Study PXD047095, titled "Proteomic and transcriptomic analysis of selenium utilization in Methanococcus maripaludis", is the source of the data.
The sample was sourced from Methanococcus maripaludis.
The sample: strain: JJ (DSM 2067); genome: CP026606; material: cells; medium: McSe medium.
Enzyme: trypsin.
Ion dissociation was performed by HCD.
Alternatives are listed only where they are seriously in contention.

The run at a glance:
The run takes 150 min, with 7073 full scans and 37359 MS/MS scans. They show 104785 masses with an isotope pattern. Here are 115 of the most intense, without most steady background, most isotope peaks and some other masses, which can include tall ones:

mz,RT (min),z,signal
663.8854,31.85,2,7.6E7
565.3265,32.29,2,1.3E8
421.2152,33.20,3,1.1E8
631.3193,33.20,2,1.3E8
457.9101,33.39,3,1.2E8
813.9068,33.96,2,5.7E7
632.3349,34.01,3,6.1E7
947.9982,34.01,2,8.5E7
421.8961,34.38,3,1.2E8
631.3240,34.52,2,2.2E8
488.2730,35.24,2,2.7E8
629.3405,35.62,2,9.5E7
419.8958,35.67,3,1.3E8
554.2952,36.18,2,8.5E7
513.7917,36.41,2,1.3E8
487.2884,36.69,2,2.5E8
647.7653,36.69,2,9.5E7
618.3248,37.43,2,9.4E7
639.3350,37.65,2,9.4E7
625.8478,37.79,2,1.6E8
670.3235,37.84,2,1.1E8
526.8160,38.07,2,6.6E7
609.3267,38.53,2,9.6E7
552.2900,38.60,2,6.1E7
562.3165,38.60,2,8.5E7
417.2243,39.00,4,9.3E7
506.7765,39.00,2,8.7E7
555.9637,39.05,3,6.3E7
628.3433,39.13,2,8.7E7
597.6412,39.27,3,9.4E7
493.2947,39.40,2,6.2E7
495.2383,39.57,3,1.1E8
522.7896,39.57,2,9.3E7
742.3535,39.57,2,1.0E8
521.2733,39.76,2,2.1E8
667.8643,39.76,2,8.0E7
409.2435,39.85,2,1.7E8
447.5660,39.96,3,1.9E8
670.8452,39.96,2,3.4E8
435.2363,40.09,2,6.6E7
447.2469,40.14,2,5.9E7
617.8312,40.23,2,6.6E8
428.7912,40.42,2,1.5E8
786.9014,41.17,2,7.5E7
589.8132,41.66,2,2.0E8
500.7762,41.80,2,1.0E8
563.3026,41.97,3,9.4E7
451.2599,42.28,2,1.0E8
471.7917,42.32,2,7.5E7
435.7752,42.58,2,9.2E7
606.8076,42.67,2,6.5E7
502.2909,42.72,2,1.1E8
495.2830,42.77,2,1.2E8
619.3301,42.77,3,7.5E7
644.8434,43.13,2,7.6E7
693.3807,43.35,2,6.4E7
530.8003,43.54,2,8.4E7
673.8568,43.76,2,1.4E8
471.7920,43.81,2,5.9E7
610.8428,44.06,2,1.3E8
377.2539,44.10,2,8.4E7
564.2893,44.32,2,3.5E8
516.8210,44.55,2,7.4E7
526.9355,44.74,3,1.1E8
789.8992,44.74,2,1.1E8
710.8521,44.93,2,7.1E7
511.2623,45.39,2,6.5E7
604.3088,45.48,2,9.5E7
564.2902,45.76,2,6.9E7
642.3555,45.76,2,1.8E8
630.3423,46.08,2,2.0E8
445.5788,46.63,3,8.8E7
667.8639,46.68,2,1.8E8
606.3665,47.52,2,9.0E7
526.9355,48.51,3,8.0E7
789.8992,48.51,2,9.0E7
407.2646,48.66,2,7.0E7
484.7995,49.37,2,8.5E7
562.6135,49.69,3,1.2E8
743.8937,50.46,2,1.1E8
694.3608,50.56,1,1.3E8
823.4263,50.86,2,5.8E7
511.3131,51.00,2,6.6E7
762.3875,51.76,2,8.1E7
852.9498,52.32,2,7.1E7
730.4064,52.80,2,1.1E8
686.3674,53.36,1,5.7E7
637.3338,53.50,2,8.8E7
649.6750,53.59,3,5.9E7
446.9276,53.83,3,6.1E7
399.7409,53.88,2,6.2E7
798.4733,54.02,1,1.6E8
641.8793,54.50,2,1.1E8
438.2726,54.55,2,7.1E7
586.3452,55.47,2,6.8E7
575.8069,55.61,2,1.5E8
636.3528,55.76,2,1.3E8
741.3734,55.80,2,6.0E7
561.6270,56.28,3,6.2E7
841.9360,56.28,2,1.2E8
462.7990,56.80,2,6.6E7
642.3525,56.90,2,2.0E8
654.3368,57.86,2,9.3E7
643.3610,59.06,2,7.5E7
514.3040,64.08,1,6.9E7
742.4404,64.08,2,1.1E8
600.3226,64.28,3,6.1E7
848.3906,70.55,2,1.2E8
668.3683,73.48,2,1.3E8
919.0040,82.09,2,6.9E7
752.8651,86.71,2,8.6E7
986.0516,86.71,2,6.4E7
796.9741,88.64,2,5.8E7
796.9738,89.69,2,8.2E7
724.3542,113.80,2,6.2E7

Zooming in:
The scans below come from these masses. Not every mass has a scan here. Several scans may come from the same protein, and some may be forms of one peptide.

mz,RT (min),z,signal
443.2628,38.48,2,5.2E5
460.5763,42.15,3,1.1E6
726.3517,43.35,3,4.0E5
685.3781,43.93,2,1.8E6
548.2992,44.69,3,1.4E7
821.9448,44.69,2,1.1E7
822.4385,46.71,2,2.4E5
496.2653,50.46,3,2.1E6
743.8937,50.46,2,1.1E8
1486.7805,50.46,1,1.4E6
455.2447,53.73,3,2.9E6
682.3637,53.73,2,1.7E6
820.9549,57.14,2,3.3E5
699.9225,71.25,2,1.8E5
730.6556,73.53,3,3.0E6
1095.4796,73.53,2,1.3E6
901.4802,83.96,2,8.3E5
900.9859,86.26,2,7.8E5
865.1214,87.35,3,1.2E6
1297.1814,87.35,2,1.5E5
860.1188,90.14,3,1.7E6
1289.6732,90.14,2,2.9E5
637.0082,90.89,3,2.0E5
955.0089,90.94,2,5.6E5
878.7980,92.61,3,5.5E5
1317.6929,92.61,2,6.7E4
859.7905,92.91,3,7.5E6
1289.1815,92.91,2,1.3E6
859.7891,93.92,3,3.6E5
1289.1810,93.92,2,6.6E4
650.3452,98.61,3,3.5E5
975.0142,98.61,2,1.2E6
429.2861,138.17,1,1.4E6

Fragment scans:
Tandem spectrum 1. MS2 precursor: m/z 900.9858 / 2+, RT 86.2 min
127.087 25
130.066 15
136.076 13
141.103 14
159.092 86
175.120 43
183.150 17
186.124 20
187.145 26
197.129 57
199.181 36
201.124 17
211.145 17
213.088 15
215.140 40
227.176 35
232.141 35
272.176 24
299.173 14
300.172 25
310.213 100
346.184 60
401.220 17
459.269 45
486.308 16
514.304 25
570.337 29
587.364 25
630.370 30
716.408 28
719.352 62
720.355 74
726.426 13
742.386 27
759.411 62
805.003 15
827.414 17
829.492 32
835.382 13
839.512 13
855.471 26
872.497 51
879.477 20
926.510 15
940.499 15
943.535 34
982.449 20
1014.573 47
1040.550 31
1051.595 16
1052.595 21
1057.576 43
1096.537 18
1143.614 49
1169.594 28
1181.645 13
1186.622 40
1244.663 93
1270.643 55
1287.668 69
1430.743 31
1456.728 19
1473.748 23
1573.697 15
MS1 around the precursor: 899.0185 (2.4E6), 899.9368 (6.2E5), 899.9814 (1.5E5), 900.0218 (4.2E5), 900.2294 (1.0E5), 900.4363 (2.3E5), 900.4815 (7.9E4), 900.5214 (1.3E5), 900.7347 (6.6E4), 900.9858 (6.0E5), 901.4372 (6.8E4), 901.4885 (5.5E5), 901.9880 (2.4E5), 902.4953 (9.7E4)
Proposed peptides:
- LTLWTENAIEK(carb)INGR, 90%
From: Large ribosomal subunit protein uL4 (rpl4, P60846)
Assignments: 159.092 (imm W) | 175.120 (y(1)) | 187.145 (a(2)) | 197.129 (b(2)-H2O) | 215.140 (b(2)) | 232.141 (y(2)) | 272.176 (int LW-CO) | 299.173 (int NAI) | 300.172 (int LW) | 310.213 (b(3)-H2O) | 346.184 (y(3)) | 401.220 (int TLW) | 459.269 (y(4)) | 486.308 (a(4)) | 514.304 (b(4)) | 630.370 (y(5)) | 742.386 (y(6)-NH3) | 759.411 (y(6)) | 855.471 (y(7)-NH3) | 872.497 (y(7)) | 926.510 (y(8)-NH3) | 943.535 (y(8)) | 1040.550 (y(9)-NH3) | 1057.576 (y(9)) | 1169.594 (y(10)-NH3) | 1186.622 (y(10)) | 1270.643 (y(11)-NH3) | 1287.668 (y(11)) | 1456.728 (y(12)-NH3) | 1473.748 (y(12))

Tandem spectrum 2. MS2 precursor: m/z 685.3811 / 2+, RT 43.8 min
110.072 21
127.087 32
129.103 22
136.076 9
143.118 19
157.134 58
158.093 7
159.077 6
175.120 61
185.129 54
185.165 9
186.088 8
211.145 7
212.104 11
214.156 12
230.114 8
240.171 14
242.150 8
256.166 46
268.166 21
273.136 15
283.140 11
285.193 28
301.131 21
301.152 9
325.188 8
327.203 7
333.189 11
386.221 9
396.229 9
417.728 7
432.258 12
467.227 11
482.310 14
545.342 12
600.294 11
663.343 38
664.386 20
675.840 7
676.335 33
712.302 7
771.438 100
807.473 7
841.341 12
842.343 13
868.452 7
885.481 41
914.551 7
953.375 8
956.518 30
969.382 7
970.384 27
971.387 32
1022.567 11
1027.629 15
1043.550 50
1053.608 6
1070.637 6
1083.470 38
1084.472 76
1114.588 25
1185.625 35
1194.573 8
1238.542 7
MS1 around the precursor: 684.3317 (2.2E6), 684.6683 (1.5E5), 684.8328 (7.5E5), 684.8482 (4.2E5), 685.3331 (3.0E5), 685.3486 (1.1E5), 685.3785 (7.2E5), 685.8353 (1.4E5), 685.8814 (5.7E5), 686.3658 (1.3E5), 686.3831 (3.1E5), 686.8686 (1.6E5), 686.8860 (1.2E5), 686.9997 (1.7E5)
Proposed peptides:
- AIAASANPEIVSAR, 99%
From: Large ribosomal subunit protein uL4 (rpl4, P60846)
Assignments: 157.134 (a(2)) | 158.093 (y(1)-NH3) | 159.077 (int AS) | 175.120 (y(1)) | 185.129 (b(2)) | 186.088 (int AN) | 212.104 (int NP) | 230.114 (int AAS) | 256.166 (b(3)) | 283.140 (int ANP) | 301.152 (int AASA) | 327.203 (b(4)) | 333.189 (y(3)) | 386.221 (y(7)²⁺) | 396.229 (b(5)-H2O) | 432.258 (y(4)) | 545.342 (y(5)) | 771.438 (y(7)) | 868.452 (y(8)-NH3) | 885.481 (y(8)) | 956.518 (y(9)) | 1043.550 (y(10)) | 1114.588 (y(11)) | 1185.625 (y(12))

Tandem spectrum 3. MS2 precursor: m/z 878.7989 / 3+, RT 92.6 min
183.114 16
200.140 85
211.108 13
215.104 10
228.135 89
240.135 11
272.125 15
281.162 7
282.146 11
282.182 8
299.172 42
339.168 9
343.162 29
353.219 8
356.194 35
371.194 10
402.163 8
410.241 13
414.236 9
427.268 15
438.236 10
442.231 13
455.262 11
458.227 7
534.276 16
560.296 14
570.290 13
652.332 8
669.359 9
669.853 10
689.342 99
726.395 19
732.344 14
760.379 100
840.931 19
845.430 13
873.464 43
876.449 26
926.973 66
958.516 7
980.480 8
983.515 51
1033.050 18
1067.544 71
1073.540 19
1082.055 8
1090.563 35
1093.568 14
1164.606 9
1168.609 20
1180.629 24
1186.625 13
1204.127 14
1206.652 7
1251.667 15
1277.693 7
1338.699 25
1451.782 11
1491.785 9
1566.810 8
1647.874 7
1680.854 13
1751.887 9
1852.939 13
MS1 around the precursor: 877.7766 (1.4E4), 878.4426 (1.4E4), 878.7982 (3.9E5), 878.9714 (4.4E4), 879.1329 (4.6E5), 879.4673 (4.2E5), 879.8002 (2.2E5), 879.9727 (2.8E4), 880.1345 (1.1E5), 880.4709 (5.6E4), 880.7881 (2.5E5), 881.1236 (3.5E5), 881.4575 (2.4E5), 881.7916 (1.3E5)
Proposed peptides:
- NLAGVDVITANDLSAIH(cam)IAPGTMAGR, 90%
From: Large ribosomal subunit protein uL4 (rpl4, P60846)
Assignments: 200.140 (a(2)) | 211.108 (b(2)-NH3) | 215.104 (int VD) | 228.135 (b(2)) | 272.125 (int GVD) | 281.162 (b(3)-H2O) | 282.146 (b(3)-NH3) | 282.182 (int IAP) | 299.172 (b(3)) | 339.168 (b(4)-NH3) | 343.162 (int NDL) | 356.194 (b(4)) | 371.194 (int GVDV) | 402.163 (int TAND) | 427.268 (a(5)) | 438.236 (b(5)-NH3) | 455.262 (b(5)) | 534.276 (y(10)²⁺) | 570.290 (b(6)) | 652.332 (b(7)-NH3) | 669.359 (b(7)) | 669.853 (y(13)²⁺) | 689.342 (y(7)) | 726.395 (y(14)²⁺) | 760.379 (y(8)) | 840.931 (y(16)²⁺) | 873.464 (y(9)) | 876.449 (y(17)²⁺) | 926.973 (y(18)²⁺) | 983.515 (y(19)²⁺) | 1033.050 (y(20)²⁺) | 1067.544 (y(10)) | 1082.055 (y(21)-NH3²⁺) | 1090.563 (y(21)²⁺) | 1168.609 (y(23)²⁺) | 1180.629 (y(11)) | 1204.127 (y(24)²⁺) | 1251.667 (y(12)) | 1338.699 (y(13)) | 1451.782 (y(14)) | 1566.810 (y(15)) | 1680.854 (y(16)) | 1751.887 (y(17)) | 1852.939 (y(18))

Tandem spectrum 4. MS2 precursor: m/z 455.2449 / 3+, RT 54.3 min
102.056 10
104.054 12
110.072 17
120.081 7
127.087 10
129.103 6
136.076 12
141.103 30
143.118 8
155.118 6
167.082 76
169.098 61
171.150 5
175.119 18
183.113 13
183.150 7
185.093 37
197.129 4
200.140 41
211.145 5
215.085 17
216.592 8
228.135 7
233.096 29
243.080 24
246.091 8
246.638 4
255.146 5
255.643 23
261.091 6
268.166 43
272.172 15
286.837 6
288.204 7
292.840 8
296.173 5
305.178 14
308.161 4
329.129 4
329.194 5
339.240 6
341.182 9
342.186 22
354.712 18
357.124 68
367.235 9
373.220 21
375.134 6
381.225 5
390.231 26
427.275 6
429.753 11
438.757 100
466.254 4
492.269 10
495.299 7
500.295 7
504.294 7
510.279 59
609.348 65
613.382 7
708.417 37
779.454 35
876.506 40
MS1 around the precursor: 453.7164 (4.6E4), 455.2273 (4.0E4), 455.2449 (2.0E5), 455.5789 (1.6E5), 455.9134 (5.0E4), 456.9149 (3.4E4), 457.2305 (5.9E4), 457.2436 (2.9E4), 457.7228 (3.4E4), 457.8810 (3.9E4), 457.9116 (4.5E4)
Proposed peptides:
- EMNLPAVVHTPR, 99%
From: Putative DNAse (MMJJ_05990, A0A2L1C9I1)
Assignments: 102.056 (a(1)) | 104.054 (imm M) | 110.072 (imm H) | 141.103 (int PA-CO) | 169.098 (int PA) | 175.119 (y(1)) | 183.150 (int LP-CO) | 200.140 (int NL-CO) | 211.145 (int LP) | 228.135 (int NL) | 233.096 (a(2)) | 243.080 (b(2)-H2O) | 246.091 (int MN) | 246.638 (y(4)-H2O²⁺) | 255.146 (y(2)-NH3) | 255.643 (y(4)²⁺) | 261.091 (b(2)) | 268.166 (int PAV) | 272.172 (y(2)) | 296.173 (y(5)-H2O²⁺) | 305.178 (y(5)²⁺) | 354.712 (y(6)²⁺) | 357.124 (b(3)-H2O) | 367.235 (int PAVV) | 373.220 (y(3)) | 375.134 (b(3)) | 381.225 (y(7)-H2O²⁺) | 390.231 (y(7)²⁺) | 429.753 (y(8)-H2O²⁺) | 438.757 (y(8)²⁺) | 492.269 (y(4)-H2O) | 495.299 (y(9)²⁺) | 504.294 (int PAVVH) | 510.279 (y(4)) | 609.348 (y(5)) | 708.417 (y(6)) | 779.454 (y(7)) | 876.506 (y(8))

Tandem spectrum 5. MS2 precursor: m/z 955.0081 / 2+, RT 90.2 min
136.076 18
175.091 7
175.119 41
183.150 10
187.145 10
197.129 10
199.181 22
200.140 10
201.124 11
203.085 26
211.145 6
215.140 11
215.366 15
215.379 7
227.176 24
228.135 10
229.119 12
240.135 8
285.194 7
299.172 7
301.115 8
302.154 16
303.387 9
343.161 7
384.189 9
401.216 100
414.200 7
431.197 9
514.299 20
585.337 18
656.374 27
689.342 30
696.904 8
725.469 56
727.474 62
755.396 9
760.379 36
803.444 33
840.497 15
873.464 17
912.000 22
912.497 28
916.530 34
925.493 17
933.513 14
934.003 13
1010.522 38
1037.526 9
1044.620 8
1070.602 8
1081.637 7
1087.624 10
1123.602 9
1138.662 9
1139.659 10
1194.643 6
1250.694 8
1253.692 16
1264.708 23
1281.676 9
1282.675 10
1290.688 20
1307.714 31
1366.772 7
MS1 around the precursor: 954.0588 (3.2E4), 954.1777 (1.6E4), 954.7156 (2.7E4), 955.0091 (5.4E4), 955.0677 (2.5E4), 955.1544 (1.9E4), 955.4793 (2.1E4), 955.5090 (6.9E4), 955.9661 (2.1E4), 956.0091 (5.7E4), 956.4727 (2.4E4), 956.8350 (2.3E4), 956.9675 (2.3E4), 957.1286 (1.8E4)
Against scan 3, the neutral mass is about 725.37 Da lighter. The peaks in common include scan 3's y(7), y(8) and y(9).
Proposed peptides:
- ITANDLSAIHIAPGTMAGR, 99%
From: Large ribosomal subunit protein uL4 (rpl4, P60846)
Assignments: 175.119 (y(1)) | 187.145 (a(2)) | 197.129 (b(2)-H2O) | 215.140 (b(2)) | 689.342 (y(7)) | 755.396 (y(15)²⁺) | 760.379 (y(8)) | 873.464 (y(9)) | 1010.522 (y(10)) | 1123.602 (y(11)) | 1194.643 (y(12)) | 1281.676 (y(13)) | 1282.675 (y(13)+i)

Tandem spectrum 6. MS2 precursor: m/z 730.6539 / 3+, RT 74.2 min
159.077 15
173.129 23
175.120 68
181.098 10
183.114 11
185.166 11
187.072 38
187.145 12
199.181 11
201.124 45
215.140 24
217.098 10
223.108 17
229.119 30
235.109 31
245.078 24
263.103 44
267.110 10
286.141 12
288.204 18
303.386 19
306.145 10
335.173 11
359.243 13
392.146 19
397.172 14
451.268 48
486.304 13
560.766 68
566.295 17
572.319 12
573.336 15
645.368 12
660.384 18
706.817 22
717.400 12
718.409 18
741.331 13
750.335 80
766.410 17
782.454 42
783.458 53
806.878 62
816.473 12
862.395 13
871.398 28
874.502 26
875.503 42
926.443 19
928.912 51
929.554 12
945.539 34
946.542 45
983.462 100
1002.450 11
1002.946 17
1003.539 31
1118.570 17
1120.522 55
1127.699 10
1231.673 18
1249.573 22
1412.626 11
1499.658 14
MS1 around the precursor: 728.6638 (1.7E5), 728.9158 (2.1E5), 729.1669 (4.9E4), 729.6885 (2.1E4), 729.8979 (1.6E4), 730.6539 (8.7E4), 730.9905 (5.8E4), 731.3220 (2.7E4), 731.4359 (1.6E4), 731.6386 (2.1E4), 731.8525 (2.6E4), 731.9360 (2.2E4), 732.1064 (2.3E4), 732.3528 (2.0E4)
Proposed peptides:
- ADFDELSYEHGC(cam)SLDYLR, 99%
From: DNA-directed RNA polymerase subunit Rpo4 (rpo4, A0A7J9NNC8)
Assignments: 159.077 (a(2)) | 173.129 (int LS-CO) | 175.120 (y(1)) | 183.114 (int LS-H2O) | 187.072 (b(2)) | 201.124 (int LS) | 229.119 (int LD) | 235.109 (int DF-CO) | 245.078 (int DE) | 263.103 (int DF) | 267.110 (int EH) | 288.204 (y(2)) | 306.145 (a(3)) | 392.146 (int FDE) | 451.268 (y(3)) | 560.766 (y(9)²⁺) | 566.295 (y(4)) | 706.817 (y(11)²⁺) | 741.331 (y(12)-H2O²⁺) | 750.335 (y(12)²⁺) | 766.410 (y(6)) | 806.878 (y(13)²⁺) | 862.395 (y(14)-H2O²⁺) | 871.398 (y(14)²⁺) | 926.443 (y(7)) | 928.912 (y(15)²⁺) | 983.462 (y(8)) | 1002.450 (y(16)²⁺) | 1002.946 (y(16)²⁺+i) | 1120.522 (y(9)) | 1249.573 (y(10)) | 1412.626 (y(11)) | 1499.658 (y(12))

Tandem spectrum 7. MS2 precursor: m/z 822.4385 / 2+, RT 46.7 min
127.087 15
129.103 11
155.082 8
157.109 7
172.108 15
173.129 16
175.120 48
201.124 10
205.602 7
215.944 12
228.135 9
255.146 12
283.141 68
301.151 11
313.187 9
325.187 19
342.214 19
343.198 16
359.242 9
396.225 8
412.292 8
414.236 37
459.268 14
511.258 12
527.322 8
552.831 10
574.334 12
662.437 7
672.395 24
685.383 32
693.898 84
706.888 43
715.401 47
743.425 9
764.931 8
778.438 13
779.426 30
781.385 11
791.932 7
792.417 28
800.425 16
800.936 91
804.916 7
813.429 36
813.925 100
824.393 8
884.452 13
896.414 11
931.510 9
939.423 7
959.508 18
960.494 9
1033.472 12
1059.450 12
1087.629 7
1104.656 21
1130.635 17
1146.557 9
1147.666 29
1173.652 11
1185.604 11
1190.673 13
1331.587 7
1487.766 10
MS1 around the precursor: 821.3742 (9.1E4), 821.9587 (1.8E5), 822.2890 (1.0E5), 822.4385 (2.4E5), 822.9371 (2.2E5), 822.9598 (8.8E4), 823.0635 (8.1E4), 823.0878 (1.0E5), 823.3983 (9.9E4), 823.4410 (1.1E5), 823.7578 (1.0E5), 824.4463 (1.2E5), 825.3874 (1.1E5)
Proposed peptides:
- RTAQGAGAFVPQ(deam)AVGGR, 40%
From: Large ribosomal subunit protein uL4 (rpl4, P60846), if the peptide is right
Assignments: 157.109 (y(1)-H2O) | 175.120 (y(1)) | 459.268 (y(5)) | 813.429 (prec-H2O²⁺) | 813.925 (prec-NH3²⁺) | 931.510 (y(9)) | 959.508 (b(10)) | 1185.604 (b(12)) | 1487.766 (y(16))

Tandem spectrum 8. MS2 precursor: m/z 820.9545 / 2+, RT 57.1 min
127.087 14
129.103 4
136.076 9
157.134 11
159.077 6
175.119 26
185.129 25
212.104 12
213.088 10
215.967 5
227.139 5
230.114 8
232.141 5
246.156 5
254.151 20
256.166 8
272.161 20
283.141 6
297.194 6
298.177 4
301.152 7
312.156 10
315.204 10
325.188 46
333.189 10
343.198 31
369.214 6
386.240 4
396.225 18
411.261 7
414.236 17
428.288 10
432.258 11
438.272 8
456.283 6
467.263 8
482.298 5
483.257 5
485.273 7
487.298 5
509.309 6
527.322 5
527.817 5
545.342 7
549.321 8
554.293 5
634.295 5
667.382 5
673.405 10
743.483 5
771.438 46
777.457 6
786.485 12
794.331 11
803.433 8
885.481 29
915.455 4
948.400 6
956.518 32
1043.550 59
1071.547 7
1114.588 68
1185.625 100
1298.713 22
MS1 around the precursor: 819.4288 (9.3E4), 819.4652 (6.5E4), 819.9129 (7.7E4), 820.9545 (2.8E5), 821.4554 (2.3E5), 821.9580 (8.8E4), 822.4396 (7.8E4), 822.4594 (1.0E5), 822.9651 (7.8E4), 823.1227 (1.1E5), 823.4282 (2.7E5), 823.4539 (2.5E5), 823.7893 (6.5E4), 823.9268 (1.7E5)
Against scan 2, the neutral mass is about 271.15 Da heavier. Recurring here: scan 2's y(4), y(5), y(7), y(8), y(9), y(10), y(11) and y(12). Moved by the same mass: scan 2's b(2) to 456.283 (b(5) here), b(3) to 527.322 (b(6) here).
Proposed peptides:
- LASAIAASANPEIVSAR, 99%
From: Large ribosomal subunit protein uL4 (rpl4, P60846)
Assignments: 157.134 (a(2)) | 159.077 (int AS) | 175.119 (y(1)) | 185.129 (b(2)) | 212.104 (int NP) | 230.114 (int ASA) | 246.156 (y(2)) | 254.151 (b(3)-H2O) | 256.166 (int AIA) | 272.161 (b(3)) | 283.141 (int ANP) | 301.152 (int AASA) | 315.204 (a(4)) | 325.188 (b(4)-H2O) | 333.189 (y(3)) | 343.198 (b(4)) | 428.288 (a(5)) | 432.258 (y(4)) | 438.272 (b(5)-H2O) | 456.283 (b(5)) | 509.309 (b(6)-H2O) | 527.322 (b(6)) | 545.342 (y(5)) | 667.382 (b(8)-H2O) | 771.438 (y(7)) | 885.481 (y(8)) | 956.518 (y(9)) | 1043.550 (y(10)) | 1114.588 (y(11)) | 1185.625 (y(12)) | 1298.713 (y(13))

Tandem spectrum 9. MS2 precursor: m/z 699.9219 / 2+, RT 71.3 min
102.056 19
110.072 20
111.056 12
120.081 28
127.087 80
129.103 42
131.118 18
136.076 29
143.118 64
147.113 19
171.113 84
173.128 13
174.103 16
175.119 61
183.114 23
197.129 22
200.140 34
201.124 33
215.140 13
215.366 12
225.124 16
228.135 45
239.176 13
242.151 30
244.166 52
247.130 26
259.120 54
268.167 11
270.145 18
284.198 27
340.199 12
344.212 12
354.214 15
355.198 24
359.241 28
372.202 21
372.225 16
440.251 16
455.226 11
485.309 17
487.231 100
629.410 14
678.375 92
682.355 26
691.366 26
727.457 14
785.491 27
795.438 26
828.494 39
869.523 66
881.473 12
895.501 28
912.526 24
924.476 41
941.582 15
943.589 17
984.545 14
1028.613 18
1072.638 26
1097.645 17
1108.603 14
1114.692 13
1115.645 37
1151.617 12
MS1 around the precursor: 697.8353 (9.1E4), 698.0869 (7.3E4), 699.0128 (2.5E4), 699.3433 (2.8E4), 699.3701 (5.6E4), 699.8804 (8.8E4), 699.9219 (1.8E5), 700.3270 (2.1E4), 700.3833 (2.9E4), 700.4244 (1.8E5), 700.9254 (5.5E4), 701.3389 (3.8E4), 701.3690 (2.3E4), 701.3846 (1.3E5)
Proposed peptides:
- AVISSLTAK(carb)LQPK, 90%
From: Large ribosomal subunit protein uL4 (rpl4, P60846)
Assignments: 129.103 (y(1)-H2O) | 143.118 (a(2)) | 147.113 (y(1)) | 171.113 (b(2)) | 244.166 (y(2)) | 284.198 (b(3)) | 354.214 (y(3)-H2O) | 355.198 (y(3)-NH3) | 372.225 (y(3)) | 440.251 (b(5)-H2O) | 485.309 (y(4)) | 828.494 (y(7)) | 941.582 (y(8)) | 1028.613 (y(9)) | 1097.645 (y(10)-H2O) | 1115.645 (y(10))

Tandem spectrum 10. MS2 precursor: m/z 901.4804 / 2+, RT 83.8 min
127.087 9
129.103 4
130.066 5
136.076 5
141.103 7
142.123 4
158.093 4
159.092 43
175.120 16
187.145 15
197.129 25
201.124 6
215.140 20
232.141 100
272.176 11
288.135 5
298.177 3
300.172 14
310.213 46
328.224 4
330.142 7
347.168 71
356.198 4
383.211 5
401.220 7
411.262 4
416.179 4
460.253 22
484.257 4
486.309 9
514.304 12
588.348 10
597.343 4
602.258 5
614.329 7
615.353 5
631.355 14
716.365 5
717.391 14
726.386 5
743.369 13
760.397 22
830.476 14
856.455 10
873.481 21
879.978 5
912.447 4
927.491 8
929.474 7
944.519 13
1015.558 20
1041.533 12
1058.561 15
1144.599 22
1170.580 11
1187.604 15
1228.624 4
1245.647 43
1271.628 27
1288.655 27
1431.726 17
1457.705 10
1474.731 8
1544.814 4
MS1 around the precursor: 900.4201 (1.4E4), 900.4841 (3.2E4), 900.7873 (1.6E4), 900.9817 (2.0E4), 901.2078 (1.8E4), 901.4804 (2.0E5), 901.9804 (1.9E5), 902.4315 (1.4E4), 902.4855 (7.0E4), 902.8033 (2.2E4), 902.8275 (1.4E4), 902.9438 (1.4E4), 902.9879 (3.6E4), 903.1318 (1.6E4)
Proposed peptides: not identified

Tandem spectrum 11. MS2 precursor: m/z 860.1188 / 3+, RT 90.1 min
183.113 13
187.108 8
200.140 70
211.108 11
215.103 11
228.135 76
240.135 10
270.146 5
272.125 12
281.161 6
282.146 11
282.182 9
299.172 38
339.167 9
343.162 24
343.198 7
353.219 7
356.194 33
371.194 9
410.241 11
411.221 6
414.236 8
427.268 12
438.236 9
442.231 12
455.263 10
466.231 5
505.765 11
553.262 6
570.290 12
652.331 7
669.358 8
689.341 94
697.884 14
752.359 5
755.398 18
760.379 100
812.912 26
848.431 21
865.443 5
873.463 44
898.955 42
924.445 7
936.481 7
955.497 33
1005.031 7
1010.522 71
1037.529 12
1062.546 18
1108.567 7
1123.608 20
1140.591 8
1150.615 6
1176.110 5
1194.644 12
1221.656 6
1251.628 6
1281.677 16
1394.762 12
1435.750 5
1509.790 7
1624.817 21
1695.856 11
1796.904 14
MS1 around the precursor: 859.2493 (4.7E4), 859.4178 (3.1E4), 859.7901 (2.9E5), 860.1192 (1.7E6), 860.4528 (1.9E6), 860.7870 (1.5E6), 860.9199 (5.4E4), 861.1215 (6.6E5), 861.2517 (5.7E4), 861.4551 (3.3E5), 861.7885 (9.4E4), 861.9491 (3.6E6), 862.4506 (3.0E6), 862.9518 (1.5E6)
Against scan 3, this peptide measures about 56.04 Da lighter. Shared peaks include scan 3's b(3), b(4), b(5), b(6), b(7), y(7), y(8) and y(9). Shifted by that mass, divided by the ion's charge: that scan's y(16) to 1624.817, y(16)²⁺ to 812.912, y(17) to 1695.856, y(17)²⁺ to 848.431, y(18) to 1796.904.
Proposed peptides:
- NLAGVDVITAN(deam)DLSAIHIAPGTMAGR, 99%
From: Large ribosomal subunit protein uL4 (rpl4, P60846)
Assignments: 187.108 (int VD-CO) | 200.140 (a(2)) | 211.108 (b(2)-NH3) | 215.103 (int VD) | 228.135 (b(2)) | 272.125 (int GVD) | 281.161 (b(3)-H2O) | 282.146 (b(3)-NH3) | 282.182 (int IAP) | 299.172 (b(3)) | 339.167 (b(4)-NH3) | 343.162 (int AGVD) | 356.194 (b(4)) | 371.194 (int GVDV) | 427.268 (a(5)) | 438.236 (b(5)-NH3) | 455.263 (b(5)) | 505.765 (y(10)²⁺) | 553.262 (b(6)-NH3) | 570.290 (b(6)) | 652.331 (b(7)-NH3) | 669.358 (b(7)) | 689.341 (y(7)) | 697.884 (y(14)²⁺) | 755.398 (y(15)²⁺) | 760.379 (y(8)) | 812.912 (y(16)²⁺) | 848.431 (y(17)²⁺) | 873.463 (y(9)) | 898.955 (y(18)²⁺) | 955.497 (y(19)²⁺) | 1005.031 (y(20)²⁺) | 1010.522 (y(10)) | 1062.546 (y(21)²⁺) | 1123.608 (y(11)) | 1140.591 (y(23)²⁺) | 1176.110 (y(24)²⁺) | 1194.644 (y(12)) | 1281.677 (y(13)) | 1394.762 (y(14)) | 1509.790 (y(15)) | 1624.817 (y(16)) | 1695.856 (y(17)) | 1796.904 (y(18))

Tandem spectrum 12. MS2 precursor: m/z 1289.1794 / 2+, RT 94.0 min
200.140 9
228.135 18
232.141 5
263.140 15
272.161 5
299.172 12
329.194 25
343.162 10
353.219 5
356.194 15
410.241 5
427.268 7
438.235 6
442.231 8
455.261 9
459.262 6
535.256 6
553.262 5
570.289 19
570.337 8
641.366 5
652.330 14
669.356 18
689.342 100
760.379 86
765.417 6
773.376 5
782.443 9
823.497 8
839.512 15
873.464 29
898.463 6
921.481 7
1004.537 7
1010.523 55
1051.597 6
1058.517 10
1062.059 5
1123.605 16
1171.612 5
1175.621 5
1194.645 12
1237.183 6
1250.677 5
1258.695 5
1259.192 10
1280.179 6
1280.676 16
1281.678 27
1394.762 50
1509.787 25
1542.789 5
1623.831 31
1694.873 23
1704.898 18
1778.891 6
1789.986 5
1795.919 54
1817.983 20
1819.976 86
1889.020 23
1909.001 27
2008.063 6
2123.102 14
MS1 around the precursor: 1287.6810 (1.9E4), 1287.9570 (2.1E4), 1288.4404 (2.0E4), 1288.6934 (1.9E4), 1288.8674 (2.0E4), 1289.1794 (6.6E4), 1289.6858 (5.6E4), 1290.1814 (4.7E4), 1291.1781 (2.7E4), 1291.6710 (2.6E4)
Against scan 3, the neutral mass is about 57.03 Da lighter. Shared peaks include that scan's b(3), b(4), b(5), b(6), b(7), y(7), y(8) and y(9). Shifted by that mass: that scan's y(10) to 1010.523, y(11) to 1123.605, y(12) to 1194.645, y(13) to 1281.678, y(14) to 1394.762.
Proposed peptides:
- NLAGVDVITANDLSAIHIAPGTMAGR, 99%
From: Large ribosomal subunit protein uL4 (rpl4, P60846)
Assignments: 200.140 (a(2)) | 228.135 (b(2)) | 232.141 (y(2)) | 272.161 (int LSA) | 299.172 (b(3)) | 343.162 (int NDL) | 356.194 (b(4)) | 427.268 (a(5)) | 438.235 (b(5)-NH3) | 455.261 (b(5)) | 553.262 (b(6)-NH3) | 570.289 (b(6)) | 641.366 (a(7)) | 652.330 (b(7)-NH3) | 669.356 (b(7)) | 689.342 (y(7)) | 760.379 (y(8)) | 765.417 (b(8)-NH3) | 782.443 (b(8)) | 873.464 (y(9)) | 898.463 (y(18)²⁺) | 1004.537 (y(20)²⁺) | 1010.523 (y(10)) | 1062.059 (y(21)²⁺) | 1123.605 (y(11)) | 1175.621 (y(24)²⁺) | 1194.645 (y(12)) | 1280.179 (prec-H2O²⁺) | 1280.676 (prec-NH3²⁺) | 1281.678 (y(13)) | 1394.762 (y(14)) | 1509.787 (y(15)) | 1623.831 (y(16)) | 1694.873 (y(17)) | 1704.898 (b(17)) | 1778.891 (y(18)-NH3) | 1789.986 (a(18)) | 1795.919 (y(18)) | 1817.983 (b(18)) | 1889.020 (b(19)) | 1909.001 (y(19)) | 2008.063 (y(20)) | 2123.102 (y(21))

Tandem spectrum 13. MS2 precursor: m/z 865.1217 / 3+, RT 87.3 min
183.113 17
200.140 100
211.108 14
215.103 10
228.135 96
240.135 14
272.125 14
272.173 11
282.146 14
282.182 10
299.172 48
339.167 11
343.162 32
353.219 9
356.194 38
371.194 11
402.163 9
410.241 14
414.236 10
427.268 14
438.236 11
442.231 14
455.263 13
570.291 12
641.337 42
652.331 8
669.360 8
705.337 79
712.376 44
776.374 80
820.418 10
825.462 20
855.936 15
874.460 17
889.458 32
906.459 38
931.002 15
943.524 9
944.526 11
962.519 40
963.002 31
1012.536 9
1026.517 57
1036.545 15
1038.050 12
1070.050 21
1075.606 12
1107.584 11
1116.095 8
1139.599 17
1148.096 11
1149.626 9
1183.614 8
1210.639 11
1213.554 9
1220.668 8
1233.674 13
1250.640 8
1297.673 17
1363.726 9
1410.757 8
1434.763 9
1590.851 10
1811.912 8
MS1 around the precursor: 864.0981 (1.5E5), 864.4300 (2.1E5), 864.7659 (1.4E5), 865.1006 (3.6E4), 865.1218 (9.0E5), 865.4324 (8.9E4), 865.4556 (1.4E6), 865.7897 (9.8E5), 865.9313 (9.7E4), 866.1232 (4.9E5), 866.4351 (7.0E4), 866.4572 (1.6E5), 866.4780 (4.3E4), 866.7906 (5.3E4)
Against scan 12, the neutral mass is about 16.00 Da heavier. The peaks in common include that scan's b(2), b(3), b(4), b(5), b(6) and b(7). Moved by the same mass: that scan's y(7) to 705.337, y(8) to 776.374, y(9) to 889.458, y(10) to 1026.517, y(11) to 1139.599.
Proposed peptides:
- NLAGVDVITANDLSAIHIAPGTM(ox)AGR, 95%
From: Large ribosomal subunit protein uL4 (rpl4, P60846)
Assignments: 200.140 (a(2)) | 211.108 (b(2)-NH3) | 215.103 (int VD) | 228.135 (b(2)) | 272.125 (int GVD) | 282.146 (b(3)-NH3) | 282.182 (int IAP) | 299.172 (b(3)) | 339.167 (b(4)-NH3) | 343.162 (int NDL) | 356.194 (b(4)) | 371.194 (int GVDV) | 402.163 (int TAND) | 427.268 (a(5)) | 438.236 (b(5)-NH3) | 455.263 (b(5)) | 570.291 (b(6)) | 641.337 (y(7)-CH4SO) | 652.331 (b(7)-NH3) | 669.360 (b(7)) | 705.337 (y(7)) | 712.376 (y(8)-CH4SO) | 776.374 (y(8)) | 820.418 (y(16)²⁺) | 825.462 (y(9)-CH4SO) | 855.936 (y(17)²⁺) | 874.460 (y(18)-CH4SO²⁺) | 889.458 (y(9)) | 906.459 (y(18)²⁺) | 931.002 (y(19)-CH4SO²⁺) | 962.519 (y(10)-CH4SO) | 963.002 (y(19)²⁺) | 1012.536 (y(20)²⁺) | 1026.517 (y(10)) | 1038.050 (y(21)-CH4SO²⁺) | 1070.050 (y(21)²⁺) | 1075.606 (y(11)-CH4SO) | 1116.095 (y(23)-CH4SO²⁺) | 1139.599 (y(11)) | 1148.096 (y(23)²⁺) | 1210.639 (y(12)) | 1233.674 (y(13)-CH4SO) | 1297.673 (y(13)) | 1410.757 (y(14)) | 1811.912 (y(18))

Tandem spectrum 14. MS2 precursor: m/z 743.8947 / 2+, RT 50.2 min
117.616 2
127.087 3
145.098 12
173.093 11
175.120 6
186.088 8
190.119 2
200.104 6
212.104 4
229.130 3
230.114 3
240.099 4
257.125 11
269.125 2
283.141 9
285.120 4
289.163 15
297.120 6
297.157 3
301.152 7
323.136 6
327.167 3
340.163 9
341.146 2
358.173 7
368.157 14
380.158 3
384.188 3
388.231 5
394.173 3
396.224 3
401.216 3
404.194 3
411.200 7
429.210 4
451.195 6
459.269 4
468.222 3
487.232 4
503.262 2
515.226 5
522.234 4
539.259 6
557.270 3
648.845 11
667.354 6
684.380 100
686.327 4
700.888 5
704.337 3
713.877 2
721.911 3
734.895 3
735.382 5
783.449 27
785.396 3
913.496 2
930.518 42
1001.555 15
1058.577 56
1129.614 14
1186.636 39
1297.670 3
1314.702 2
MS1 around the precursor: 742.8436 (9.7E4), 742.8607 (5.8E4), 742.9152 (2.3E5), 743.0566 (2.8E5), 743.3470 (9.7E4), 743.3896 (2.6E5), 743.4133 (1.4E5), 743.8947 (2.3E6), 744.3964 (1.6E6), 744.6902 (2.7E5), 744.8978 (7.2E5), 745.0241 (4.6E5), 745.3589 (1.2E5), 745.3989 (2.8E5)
Proposed peptides:
- TAQGAGAFVPQAVGGR, 99%
From: Large ribosomal subunit protein uL4 (rpl4, P60846)
Assignments: 145.098 (a(2)) | 173.093 (b(2)) | 175.120 (y(1)) | 186.088 (int QG) | 200.104 (int AQ) | 257.125 (int AQG) | 283.141 (b(3)-H2O) | 289.163 (y(3)) | 297.157 (int PQA) | 301.152 (b(3)) | 340.163 (b(4)-H2O) | 341.146 (b(4)-NH3) | 358.173 (b(4)) | 388.231 (y(4)) | 396.224 (int VPQA) | 401.216 (a(5)) | 411.200 (b(5)-H2O) | 429.210 (b(5)) | 459.269 (y(5)) | 468.222 (b(6)-H2O) | 539.259 (b(7)-H2O) | 557.270 (b(7)) | 667.354 (y(7)-NH3) | 684.380 (y(7)) | 686.327 (b(8)-H2O) | 704.337 (b(8)) | 734.895 (prec-H2O²⁺) | 735.382 (prec-NH3²⁺) | 783.449 (y(8)) | 785.396 (b(9)-H2O) | 913.496 (y(9)-NH3) | 930.518 (y(9)) | 1001.555 (y(10)) | 1058.577 (y(11)) | 1129.614 (y(12)) | 1186.636 (y(13)) | 1297.670 (y(14)-NH3) | 1314.702 (y(14))

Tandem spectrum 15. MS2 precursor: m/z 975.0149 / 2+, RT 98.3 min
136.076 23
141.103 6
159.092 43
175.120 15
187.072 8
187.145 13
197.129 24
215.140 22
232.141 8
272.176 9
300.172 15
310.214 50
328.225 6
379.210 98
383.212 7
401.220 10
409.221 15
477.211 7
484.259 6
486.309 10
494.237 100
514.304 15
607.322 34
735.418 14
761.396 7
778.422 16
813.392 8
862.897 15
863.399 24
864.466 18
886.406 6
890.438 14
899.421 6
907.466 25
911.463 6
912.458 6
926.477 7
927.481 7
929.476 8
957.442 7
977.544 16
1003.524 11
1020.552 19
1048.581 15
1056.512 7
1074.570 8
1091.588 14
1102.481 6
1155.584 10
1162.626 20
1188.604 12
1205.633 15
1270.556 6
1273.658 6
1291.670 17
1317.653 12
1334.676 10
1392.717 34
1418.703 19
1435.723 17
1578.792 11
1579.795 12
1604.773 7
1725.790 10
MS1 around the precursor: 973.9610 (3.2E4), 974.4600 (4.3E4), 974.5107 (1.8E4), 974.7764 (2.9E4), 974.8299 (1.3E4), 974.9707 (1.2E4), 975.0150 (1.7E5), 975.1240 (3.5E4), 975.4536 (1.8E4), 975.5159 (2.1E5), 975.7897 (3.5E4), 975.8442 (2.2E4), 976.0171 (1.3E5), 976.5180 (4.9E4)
Proposed peptides: unidentified

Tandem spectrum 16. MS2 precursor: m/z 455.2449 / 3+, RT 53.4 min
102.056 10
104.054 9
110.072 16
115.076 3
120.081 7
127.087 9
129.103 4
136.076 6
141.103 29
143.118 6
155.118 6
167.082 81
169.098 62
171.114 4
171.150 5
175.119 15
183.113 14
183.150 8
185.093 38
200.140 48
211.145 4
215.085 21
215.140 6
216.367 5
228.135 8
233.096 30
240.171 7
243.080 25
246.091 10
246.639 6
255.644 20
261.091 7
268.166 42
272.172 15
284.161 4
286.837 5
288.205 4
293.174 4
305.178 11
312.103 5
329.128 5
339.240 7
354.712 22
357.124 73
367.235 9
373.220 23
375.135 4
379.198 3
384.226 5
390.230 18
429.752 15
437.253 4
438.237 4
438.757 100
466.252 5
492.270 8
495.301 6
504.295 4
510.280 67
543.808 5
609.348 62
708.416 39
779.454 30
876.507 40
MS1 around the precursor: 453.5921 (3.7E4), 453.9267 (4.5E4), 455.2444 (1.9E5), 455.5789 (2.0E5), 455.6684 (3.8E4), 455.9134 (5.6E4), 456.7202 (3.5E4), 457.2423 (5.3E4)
Same precursor as scan 4. Recurring here: that scan's y(5)²⁺, y(6), y(6)²⁺, y(7), y(7)²⁺, y(8), y(8)²⁺ and y(9)²⁺.
Proposed peptides:
- EMNLPAVVHTPR, 99%
From: Putative DNAse (MMJJ_05990, A0A2L1C9I1)
Assignments: 102.056 (a(1)) | 104.054 (imm M) | 110.072 (imm H) | 141.103 (int PA-CO) | 143.118 (int AV-CO) | 169.098 (int PA) | 171.114 (int AV) | 175.119 (y(1)) | 183.150 (int LP-CO) | 200.140 (int NL-CO) | 211.145 (int LP) | 228.135 (int NL) | 233.096 (a(2)) | 243.080 (b(2)-H2O) | 246.091 (int MN) | 246.639 (y(4)-H2O²⁺) | 255.644 (y(4)²⁺) | 261.091 (b(2)) | 268.166 (int PAV) | 272.172 (y(2)) | 305.178 (y(5)²⁺) | 354.712 (y(6)²⁺) | 357.124 (b(3)-H2O) | 367.235 (int PAVV) | 373.220 (y(3)) | 375.135 (b(3)) | 390.230 (y(7)²⁺) | 429.752 (y(8)-H2O²⁺) | 437.253 (int VVHT) | 438.757 (y(8)²⁺) | 492.270 (y(4)-H2O) | 495.301 (y(9)²⁺) | 504.295 (int PAVVH) | 510.280 (y(4)) | 543.808 (y(10)-NH3²⁺) | 609.348 (y(5)) | 708.416 (y(6)) | 779.454 (y(7)) | 876.507 (y(8))

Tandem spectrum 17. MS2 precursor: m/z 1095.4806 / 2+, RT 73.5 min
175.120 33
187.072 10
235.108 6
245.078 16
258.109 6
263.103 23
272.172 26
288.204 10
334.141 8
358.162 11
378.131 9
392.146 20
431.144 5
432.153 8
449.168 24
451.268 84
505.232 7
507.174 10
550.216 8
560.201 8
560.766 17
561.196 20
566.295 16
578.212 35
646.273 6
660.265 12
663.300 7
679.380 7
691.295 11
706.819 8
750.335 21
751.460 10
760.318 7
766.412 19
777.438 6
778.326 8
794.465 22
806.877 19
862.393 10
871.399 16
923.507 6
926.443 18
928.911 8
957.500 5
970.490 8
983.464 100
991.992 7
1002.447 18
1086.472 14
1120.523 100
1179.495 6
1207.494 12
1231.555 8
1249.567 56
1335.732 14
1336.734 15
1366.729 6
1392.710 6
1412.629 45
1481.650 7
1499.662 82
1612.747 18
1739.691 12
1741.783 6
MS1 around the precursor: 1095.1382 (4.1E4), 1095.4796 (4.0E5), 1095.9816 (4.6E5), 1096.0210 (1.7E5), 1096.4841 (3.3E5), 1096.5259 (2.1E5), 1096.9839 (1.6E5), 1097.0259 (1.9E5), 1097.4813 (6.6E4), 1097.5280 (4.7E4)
The same neutral mass as scan 6, in a different charge state. Recurring here: that scan's y(11), y(11)²⁺, y(12), y(12)²⁺, y(13)²⁺, y(14)²⁺, y(15)²⁺ and y(16)²⁺.
Proposed peptides:
- ADFDELSYEHGC(cam)SLDYLR, 99%
From: DNA-directed RNA polymerase subunit Rpo4 (rpo4, A0A7J9NNC8)
Assignments: 175.120 (y(1)) | 187.072 (b(2)) | 235.108 (int DF-CO) | 245.078 (int DE) | 263.103 (int DF) | 288.204 (y(2)) | 334.141 (b(3)) | 358.162 (int DEL) | 378.131 (int DFD) | 392.146 (int FDE) | 449.168 (b(4)) | 451.268 (y(3)) | 505.232 (int FDEL) | 507.174 (int DFDE) | 550.216 (a(5)) | 560.201 (b(5)-H2O) | 560.766 (y(9)²⁺) | 566.295 (y(4)) | 578.212 (b(5)) | 663.300 (a(6)) | 679.380 (y(5)) | 691.295 (b(6)) | 706.819 (y(11)²⁺) | 750.335 (y(12)²⁺) | 760.318 (b(7)-H2O) | 766.412 (y(6)) | 778.326 (b(7)) | 806.877 (y(13)²⁺) | 862.393 (y(14)-H2O²⁺) | 871.399 (y(14)²⁺) | 926.443 (y(7)) | 928.911 (y(15)²⁺) | 983.464 (y(8)) | 1002.447 (y(16)²⁺) | 1086.472 (prec-H2O²⁺) | 1120.523 (y(9)) | 1179.495 (a(10)) | 1207.494 (b(10)) | 1231.555 (y(10)-H2O) | 1249.567 (y(10)) | 1412.629 (y(11)) | 1481.650 (y(12)-H2O) | 1499.662 (y(12)) | 1612.747 (y(13)) | 1739.691 (b(15)) | 1741.783 (y(14))

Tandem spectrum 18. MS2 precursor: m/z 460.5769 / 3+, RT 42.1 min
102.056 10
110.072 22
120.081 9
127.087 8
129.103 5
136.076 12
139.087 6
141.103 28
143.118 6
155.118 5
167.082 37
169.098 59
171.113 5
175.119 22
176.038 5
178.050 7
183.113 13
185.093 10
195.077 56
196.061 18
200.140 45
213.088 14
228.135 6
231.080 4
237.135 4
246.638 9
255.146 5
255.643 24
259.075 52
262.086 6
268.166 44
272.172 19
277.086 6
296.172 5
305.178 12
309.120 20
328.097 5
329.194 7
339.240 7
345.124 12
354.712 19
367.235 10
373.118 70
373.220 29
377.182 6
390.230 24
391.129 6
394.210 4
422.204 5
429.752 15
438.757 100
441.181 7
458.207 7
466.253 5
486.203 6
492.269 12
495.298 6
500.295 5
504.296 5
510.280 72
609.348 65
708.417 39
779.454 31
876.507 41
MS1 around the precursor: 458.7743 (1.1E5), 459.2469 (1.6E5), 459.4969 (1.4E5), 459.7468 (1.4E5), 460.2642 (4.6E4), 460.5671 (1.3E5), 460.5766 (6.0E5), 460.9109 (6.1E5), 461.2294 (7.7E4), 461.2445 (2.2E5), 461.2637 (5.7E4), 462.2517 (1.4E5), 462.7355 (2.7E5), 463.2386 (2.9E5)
Relative to scan 4, this peptide measures about 16.00 Da heavier. Recurring here: that scan's y(5)²⁺, y(6), y(6)²⁺, y(7), y(7)²⁺, y(8), y(8)²⁺ and y(9)²⁺. Moved by the same mass: that scan's b(2) to 277.086, b(3) to 391.129.
Proposed peptides:
- EM(ox)NLPAVVHTPR, 99%
From: Putative DNAse (MMJJ_05990, A0A2L1C9I1)
Assignments: 102.056 (a(1)) | 110.072 (imm H) | 141.103 (int PA-CO) | 143.118 (int AV-CO) | 169.098 (int PA) | 171.113 (int AV) | 175.119 (y(1)) | 200.140 (int NL-CO) | 213.088 (b(2)-CH4SO) | 228.135 (int NL) | 237.135 (int VH) | 246.638 (y(4)-H2O²⁺) | 255.146 (y(2)-NH3) | 255.643 (y(4)²⁺) | 259.075 (b(2)-H2O) | 262.086 (int M(ox)N) | 268.166 (int PAV) | 272.172 (y(2)) | 277.086 (b(2)) | 296.172 (y(5)-H2O²⁺) | 305.178 (y(5)²⁺) | 354.712 (y(6)²⁺) | 367.235 (int PAVV) | 373.118 (b(3)-H2O) | 373.220 (y(3)) | 390.230 (y(7)²⁺) | 391.129 (b(3)) | 429.752 (y(8)-H2O²⁺) | 438.757 (y(8)²⁺) | 486.203 (b(4)-H2O) | 492.269 (y(4)-H2O) | 495.298 (y(9)²⁺) | 504.296 (int PAVVH) | 510.280 (y(4)) | 609.348 (y(5)) | 708.417 (y(6)) | 779.454 (y(7)) | 876.507 (y(8))

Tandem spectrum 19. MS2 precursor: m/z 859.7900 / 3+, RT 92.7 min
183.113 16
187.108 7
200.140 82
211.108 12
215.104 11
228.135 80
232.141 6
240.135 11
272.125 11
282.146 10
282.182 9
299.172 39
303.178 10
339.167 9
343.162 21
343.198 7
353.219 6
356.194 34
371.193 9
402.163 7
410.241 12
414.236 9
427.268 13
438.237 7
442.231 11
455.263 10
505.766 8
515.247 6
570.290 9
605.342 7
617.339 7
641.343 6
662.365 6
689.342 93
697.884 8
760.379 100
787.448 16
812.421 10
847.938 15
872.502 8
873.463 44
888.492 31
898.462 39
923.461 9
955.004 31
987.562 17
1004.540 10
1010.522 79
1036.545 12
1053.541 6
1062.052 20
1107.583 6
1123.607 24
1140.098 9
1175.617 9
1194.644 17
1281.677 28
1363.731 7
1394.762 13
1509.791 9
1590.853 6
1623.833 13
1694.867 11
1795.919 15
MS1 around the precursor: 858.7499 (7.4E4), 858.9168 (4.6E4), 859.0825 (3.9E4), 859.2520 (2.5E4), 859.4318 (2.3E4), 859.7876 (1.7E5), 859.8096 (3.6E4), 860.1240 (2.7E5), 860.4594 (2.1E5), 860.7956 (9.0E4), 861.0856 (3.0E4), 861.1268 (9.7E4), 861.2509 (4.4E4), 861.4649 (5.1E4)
The same neutral mass as scan 12, in a different charge state. Recurring here: scan 12's y(15), y(16), y(17), y(18), y(18)²⁺, y(20)²⁺, y(21)²⁺ and y(24)²⁺.
Proposed peptides:
- NLAGVDVITANDLSAIHIAPGTMAGR, 99%
From: Large ribosomal subunit protein uL4 (rpl4, P60846)
Assignments: 187.108 (int VD-CO) | 200.140 (a(2)) | 211.108 (b(2)-NH3) | 215.104 (int VD) | 228.135 (b(2)) | 232.141 (y(2)) | 272.125 (int GVD) | 282.146 (b(3)-NH3) | 282.182 (int IAP) | 299.172 (b(3)) | 303.178 (y(3)) | 339.167 (b(4)-NH3) | 343.162 (int NDL) | 356.194 (b(4)) | 371.193 (int GVDV) | 402.163 (int TAND) | 427.268 (a(5)) | 438.237 (b(5)-NH3) | 455.263 (b(5)) | 505.766 (y(10)²⁺) | 570.290 (b(6)) | 641.343 (y(13)²⁺) | 689.342 (y(7)) | 697.884 (y(14)²⁺) | 760.379 (y(8)) | 812.421 (y(16)²⁺) | 847.938 (y(17)²⁺) | 873.463 (y(9)) | 898.462 (y(18)²⁺) | 955.004 (y(19)²⁺) | 1004.540 (y(20)²⁺) | 1010.522 (y(10)) | 1053.541 (y(21)-NH3²⁺) | 1062.052 (y(21)²⁺) | 1123.607 (y(11)) | 1140.098 (y(23)²⁺) | 1175.617 (y(24)²⁺) | 1194.644 (y(12)) | 1281.677 (y(13)) | 1394.762 (y(14)) | 1509.791 (y(15)) | 1623.833 (y(16)) | 1694.867 (y(17)) | 1795.919 (y(18))

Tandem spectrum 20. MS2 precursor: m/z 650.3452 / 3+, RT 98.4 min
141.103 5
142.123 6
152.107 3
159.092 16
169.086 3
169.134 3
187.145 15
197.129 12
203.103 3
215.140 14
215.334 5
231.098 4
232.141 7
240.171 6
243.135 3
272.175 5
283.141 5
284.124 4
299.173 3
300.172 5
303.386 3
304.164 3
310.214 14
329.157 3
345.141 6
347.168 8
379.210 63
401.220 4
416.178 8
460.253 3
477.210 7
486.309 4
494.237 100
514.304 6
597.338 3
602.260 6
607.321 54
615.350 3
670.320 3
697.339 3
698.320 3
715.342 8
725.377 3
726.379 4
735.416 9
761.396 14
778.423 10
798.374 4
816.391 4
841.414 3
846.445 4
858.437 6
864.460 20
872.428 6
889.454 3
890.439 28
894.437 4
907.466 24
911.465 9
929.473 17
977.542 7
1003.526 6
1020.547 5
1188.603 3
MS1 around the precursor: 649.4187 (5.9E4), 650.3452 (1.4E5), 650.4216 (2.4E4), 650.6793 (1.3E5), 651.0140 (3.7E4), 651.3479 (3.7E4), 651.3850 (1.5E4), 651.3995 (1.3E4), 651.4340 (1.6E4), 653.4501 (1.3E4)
Proposed peptides: unidentified

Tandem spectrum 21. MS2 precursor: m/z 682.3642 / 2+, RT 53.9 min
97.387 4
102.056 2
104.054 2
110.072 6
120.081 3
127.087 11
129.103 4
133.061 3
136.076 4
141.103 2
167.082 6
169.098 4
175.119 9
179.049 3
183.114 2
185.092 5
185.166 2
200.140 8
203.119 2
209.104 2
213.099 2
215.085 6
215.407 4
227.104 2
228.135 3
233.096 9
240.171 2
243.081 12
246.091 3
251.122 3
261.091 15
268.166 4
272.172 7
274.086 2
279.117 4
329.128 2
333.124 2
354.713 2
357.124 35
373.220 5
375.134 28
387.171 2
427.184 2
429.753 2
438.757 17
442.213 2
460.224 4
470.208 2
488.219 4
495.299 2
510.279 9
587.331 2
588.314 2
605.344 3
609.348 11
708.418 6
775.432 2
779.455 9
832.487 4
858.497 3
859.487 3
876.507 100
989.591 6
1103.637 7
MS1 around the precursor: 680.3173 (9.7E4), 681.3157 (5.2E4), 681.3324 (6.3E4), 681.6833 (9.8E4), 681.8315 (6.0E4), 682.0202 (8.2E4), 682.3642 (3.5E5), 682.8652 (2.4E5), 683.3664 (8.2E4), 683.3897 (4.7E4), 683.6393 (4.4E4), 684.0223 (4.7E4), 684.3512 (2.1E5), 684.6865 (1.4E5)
Same neutral mass as scan 4, in a different charge state and at about the same time. Recurring here: that scan's y(4), y(5), y(6), y(6)²⁺, y(7), y(8), y(8)²⁺ and y(9)²⁺.
Proposed peptides:
- EMNLPAVVHTPR, 99%
From: Putative DNAse (MMJJ_05990, A0A2L1C9I1)
Assignments: 102.056 (a(1)) | 104.054 (imm M) | 110.072 (imm H) | 141.103 (int PA-CO) | 169.098 (int PA) | 175.119 (y(1)) | 200.140 (int NL-CO) | 228.135 (int NL) | 233.096 (a(2)) | 243.081 (b(2)-H2O) | 246.091 (int MN) | 261.091 (b(2)) | 268.166 (int PAV) | 272.172 (y(2)) | 354.713 (y(6)²⁺) | 357.124 (b(3)-H2O) | 373.220 (y(3)) | 375.134 (b(3)) | 429.753 (y(8)-H2O²⁺) | 438.757 (y(8)²⁺) | 460.224 (a(4)) | 470.208 (b(4)-H2O) | 488.219 (b(4)) | 495.299 (y(9)²⁺) | 510.279 (y(4)) | 605.344 (int PAVVHT) | 609.348 (y(5)) | 708.418 (y(6)) | 779.455 (y(7)) | 858.497 (y(8)-H2O) | 859.487 (y(8)-NH3) | 876.507 (y(8)) | 989.591 (y(9)) | 1103.637 (y(10))

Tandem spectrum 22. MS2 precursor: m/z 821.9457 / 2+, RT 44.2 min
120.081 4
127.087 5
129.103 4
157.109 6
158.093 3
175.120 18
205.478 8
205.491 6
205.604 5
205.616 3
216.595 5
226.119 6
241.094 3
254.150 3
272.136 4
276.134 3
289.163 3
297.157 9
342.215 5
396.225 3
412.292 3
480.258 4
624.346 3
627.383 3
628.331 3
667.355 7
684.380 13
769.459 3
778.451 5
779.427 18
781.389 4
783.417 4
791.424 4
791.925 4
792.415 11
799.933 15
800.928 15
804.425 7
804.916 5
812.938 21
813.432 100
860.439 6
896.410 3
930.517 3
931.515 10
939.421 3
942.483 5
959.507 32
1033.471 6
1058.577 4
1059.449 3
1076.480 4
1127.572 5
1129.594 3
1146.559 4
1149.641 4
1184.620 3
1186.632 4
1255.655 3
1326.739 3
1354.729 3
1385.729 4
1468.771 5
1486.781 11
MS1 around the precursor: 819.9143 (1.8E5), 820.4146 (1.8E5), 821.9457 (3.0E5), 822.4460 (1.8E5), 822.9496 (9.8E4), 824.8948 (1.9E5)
Compared with scan 14, this peptide measures about 156.10 Da heavier. Shared peaks include scan 14's y(1), y(3), y(7), y(9), y(11) and y(13). Shifted by that mass: scan 14's b(8) to 860.439 (b(9) here).
Proposed peptides:
- RTAQGAGAFVPQAVGGR, 99%
From: Large ribosomal subunit protein uL4 (rpl4, P60846)
Assignments: 120.081 (imm F) | 157.109 (y(1)-H2O) | 158.093 (y(1)-NH3) | 175.120 (y(1)) | 226.119 (int PQ) | 272.136 (y(3)-NH3) | 276.134 (int GAF) | 289.163 (y(3)) | 297.157 (int PQA) | 396.225 (int VPQA) | 480.258 (b(10)²⁺) | 628.331 (b(13)²⁺) | 667.355 (y(7)-NH3) | 684.380 (y(7)) | 812.938 (prec-H2O²⁺) | 813.432 (prec-NH3²⁺) | 860.439 (b(9)) | 930.517 (y(9)) | 931.515 (a(10)) | 942.483 (b(10)-NH3) | 959.507 (b(10)) | 1058.577 (y(11)) | 1184.620 (b(12)) | 1186.632 (y(13)) | 1255.655 (b(13)) | 1326.739 (a(14)) | 1354.729 (b(14)) | 1385.729 (y(15)) | 1468.771 (b(16)) | 1486.781 (y(16))

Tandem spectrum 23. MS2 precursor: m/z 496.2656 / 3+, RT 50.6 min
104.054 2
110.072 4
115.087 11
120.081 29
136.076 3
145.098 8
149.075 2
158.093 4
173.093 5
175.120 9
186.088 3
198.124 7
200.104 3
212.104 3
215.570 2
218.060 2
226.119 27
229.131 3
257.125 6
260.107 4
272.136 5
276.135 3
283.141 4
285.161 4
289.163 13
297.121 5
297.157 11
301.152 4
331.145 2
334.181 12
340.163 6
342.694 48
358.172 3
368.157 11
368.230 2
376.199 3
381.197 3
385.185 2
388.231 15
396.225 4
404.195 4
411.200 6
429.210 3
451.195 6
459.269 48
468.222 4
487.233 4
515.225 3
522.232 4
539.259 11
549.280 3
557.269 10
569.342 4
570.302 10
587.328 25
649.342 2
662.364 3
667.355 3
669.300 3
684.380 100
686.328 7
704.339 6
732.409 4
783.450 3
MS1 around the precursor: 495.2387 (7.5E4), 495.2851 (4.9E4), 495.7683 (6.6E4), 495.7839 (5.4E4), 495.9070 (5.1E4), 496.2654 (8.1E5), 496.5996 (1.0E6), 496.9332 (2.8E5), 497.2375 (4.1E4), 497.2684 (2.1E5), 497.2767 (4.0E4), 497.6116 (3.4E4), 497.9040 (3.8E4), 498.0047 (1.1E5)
Same neutral mass as scan 14, at another charge and at about the same time. Recurring here: scan 14's b(7), b(8), y(1), y(3), y(4), y(5), y(7) and y(8).
Proposed peptides:
- TAQGAGAFVPQAVGGR, 99%
From: Large ribosomal subunit protein uL4 (rpl4, P60846)
Assignments: 120.081 (imm F) | 145.098 (a(2)) | 158.093 (y(1)-NH3) | 173.093 (b(2)) | 175.120 (y(1)) | 186.088 (int QG) | 198.124 (int PQ-CO) | 200.104 (int AQ) | 226.119 (int PQ) | 257.125 (int AQG) | 272.136 (y(3)-NH3) | 276.135 (int GAF) | 283.141 (b(3)-H2O) | 289.163 (y(3)) | 297.157 (int PQA) | 301.152 (b(3)) | 334.181 (y(7)-NH3²⁺) | 340.163 (b(4)-H2O) | 342.694 (y(7)²⁺) | 358.172 (b(4)) | 388.231 (y(4)) | 396.225 (int VPQA) | 411.200 (b(5)-H2O) | 429.210 (b(5)) | 459.269 (y(5)) | 468.222 (b(6)-H2O) | 539.259 (b(7)-H2O) | 557.269 (b(7)) | 570.302 (y(6)-NH3) | 587.328 (y(6)) | 649.342 (y(14)-NH3²⁺) | 667.355 (y(7)-NH3) | 684.380 (y(7)) | 686.328 (b(8)-H2O) | 704.339 (b(8)) | 783.450 (y(8))

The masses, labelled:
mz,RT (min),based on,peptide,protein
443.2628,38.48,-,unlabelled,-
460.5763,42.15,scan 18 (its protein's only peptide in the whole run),EM(ox)NLPAVVHTPR,Putative DNAse (A0A2L1C9I1) (rests on one peptide)
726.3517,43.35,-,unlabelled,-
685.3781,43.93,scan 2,AIAASANPEIVSAR,rpl4
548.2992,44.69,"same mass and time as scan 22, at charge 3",RTAQGAGAFVPQAVGGR,rpl4
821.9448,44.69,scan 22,RTAQGAGAFVPQAVGGR,rpl4
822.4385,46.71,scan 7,RTAQGAGAFVPQ(deam)AVGGR (only a guess),"rpl4, if the peptide is right"
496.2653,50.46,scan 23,TAQGAGAFVPQAVGGR,rpl4
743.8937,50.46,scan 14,TAQGAGAFVPQAVGGR,rpl4
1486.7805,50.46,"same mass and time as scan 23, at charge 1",TAQGAGAFVPQAVGGR,rpl4
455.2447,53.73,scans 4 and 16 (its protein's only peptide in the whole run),EMNLPAVVHTPR,Putative DNAse (A0A2L1C9I1) (rests on one peptide)
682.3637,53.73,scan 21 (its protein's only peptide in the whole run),EMNLPAVVHTPR,Putative DNAse (A0A2L1C9I1) (rests on one peptide)
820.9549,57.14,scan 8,LASAIAASANPEIVSAR,rpl4
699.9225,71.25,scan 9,AVISSLTAK(carb)LQPK,rpl4
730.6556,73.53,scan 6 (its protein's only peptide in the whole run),ADFDELSYEHGC(cam)SLDYLR,rpo4 (rests on one peptide)
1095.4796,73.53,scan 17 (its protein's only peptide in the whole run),ADFDELSYEHGC(cam)SLDYLR,rpo4 (rests on one peptide)
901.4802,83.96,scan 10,unlabelled,-
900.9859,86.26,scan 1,LTLWTENAIEK(carb)INGR,rpl4
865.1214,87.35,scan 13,NLAGVDVITANDLSAIHIAPGTM(ox)AGR,rpl4
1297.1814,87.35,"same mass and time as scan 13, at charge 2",NLAGVDVITANDLSAIHIAPGTM(ox)AGR,rpl4
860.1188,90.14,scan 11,NLAGVDVITAN(deam)DLSAIHIAPGTMAGR,rpl4
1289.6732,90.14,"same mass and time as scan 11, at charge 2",NLAGVDVITAN(deam)DLSAIHIAPGTMAGR,rpl4
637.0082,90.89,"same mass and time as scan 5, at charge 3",ITANDLSAIHIAPGTMAGR,rpl4
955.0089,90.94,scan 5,ITANDLSAIHIAPGTMAGR,rpl4
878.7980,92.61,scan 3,NLAGVDVITANDLSAIH(cam)IAPGTMAGR,rpl4
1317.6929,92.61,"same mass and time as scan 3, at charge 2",NLAGVDVITANDLSAIH(cam)IAPGTMAGR,rpl4
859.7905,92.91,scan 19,NLAGVDVITANDLSAIHIAPGTMAGR,rpl4
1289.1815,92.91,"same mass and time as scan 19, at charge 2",NLAGVDVITANDLSAIHIAPGTMAGR,rpl4
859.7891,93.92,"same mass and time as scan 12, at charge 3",NLAGVDVITANDLSAIHIAPGTMAGR,rpl4
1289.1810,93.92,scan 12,NLAGVDVITANDLSAIHIAPGTMAGR,rpl4
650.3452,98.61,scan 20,unlabelled,-
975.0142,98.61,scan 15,unlabelled,-
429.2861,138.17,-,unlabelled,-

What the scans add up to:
- Scans 1, 2, 3, 5, 8, 9, 11, 12, 13, 14, 19, 22 and 23: 8 peptides of Large ribosomal subunit protein uL4 (rpl4, P60846). These scans cover residues 34-46, 72-88, 112-128 and 211-251 of its 252 residues. Scan 7 may belong here too.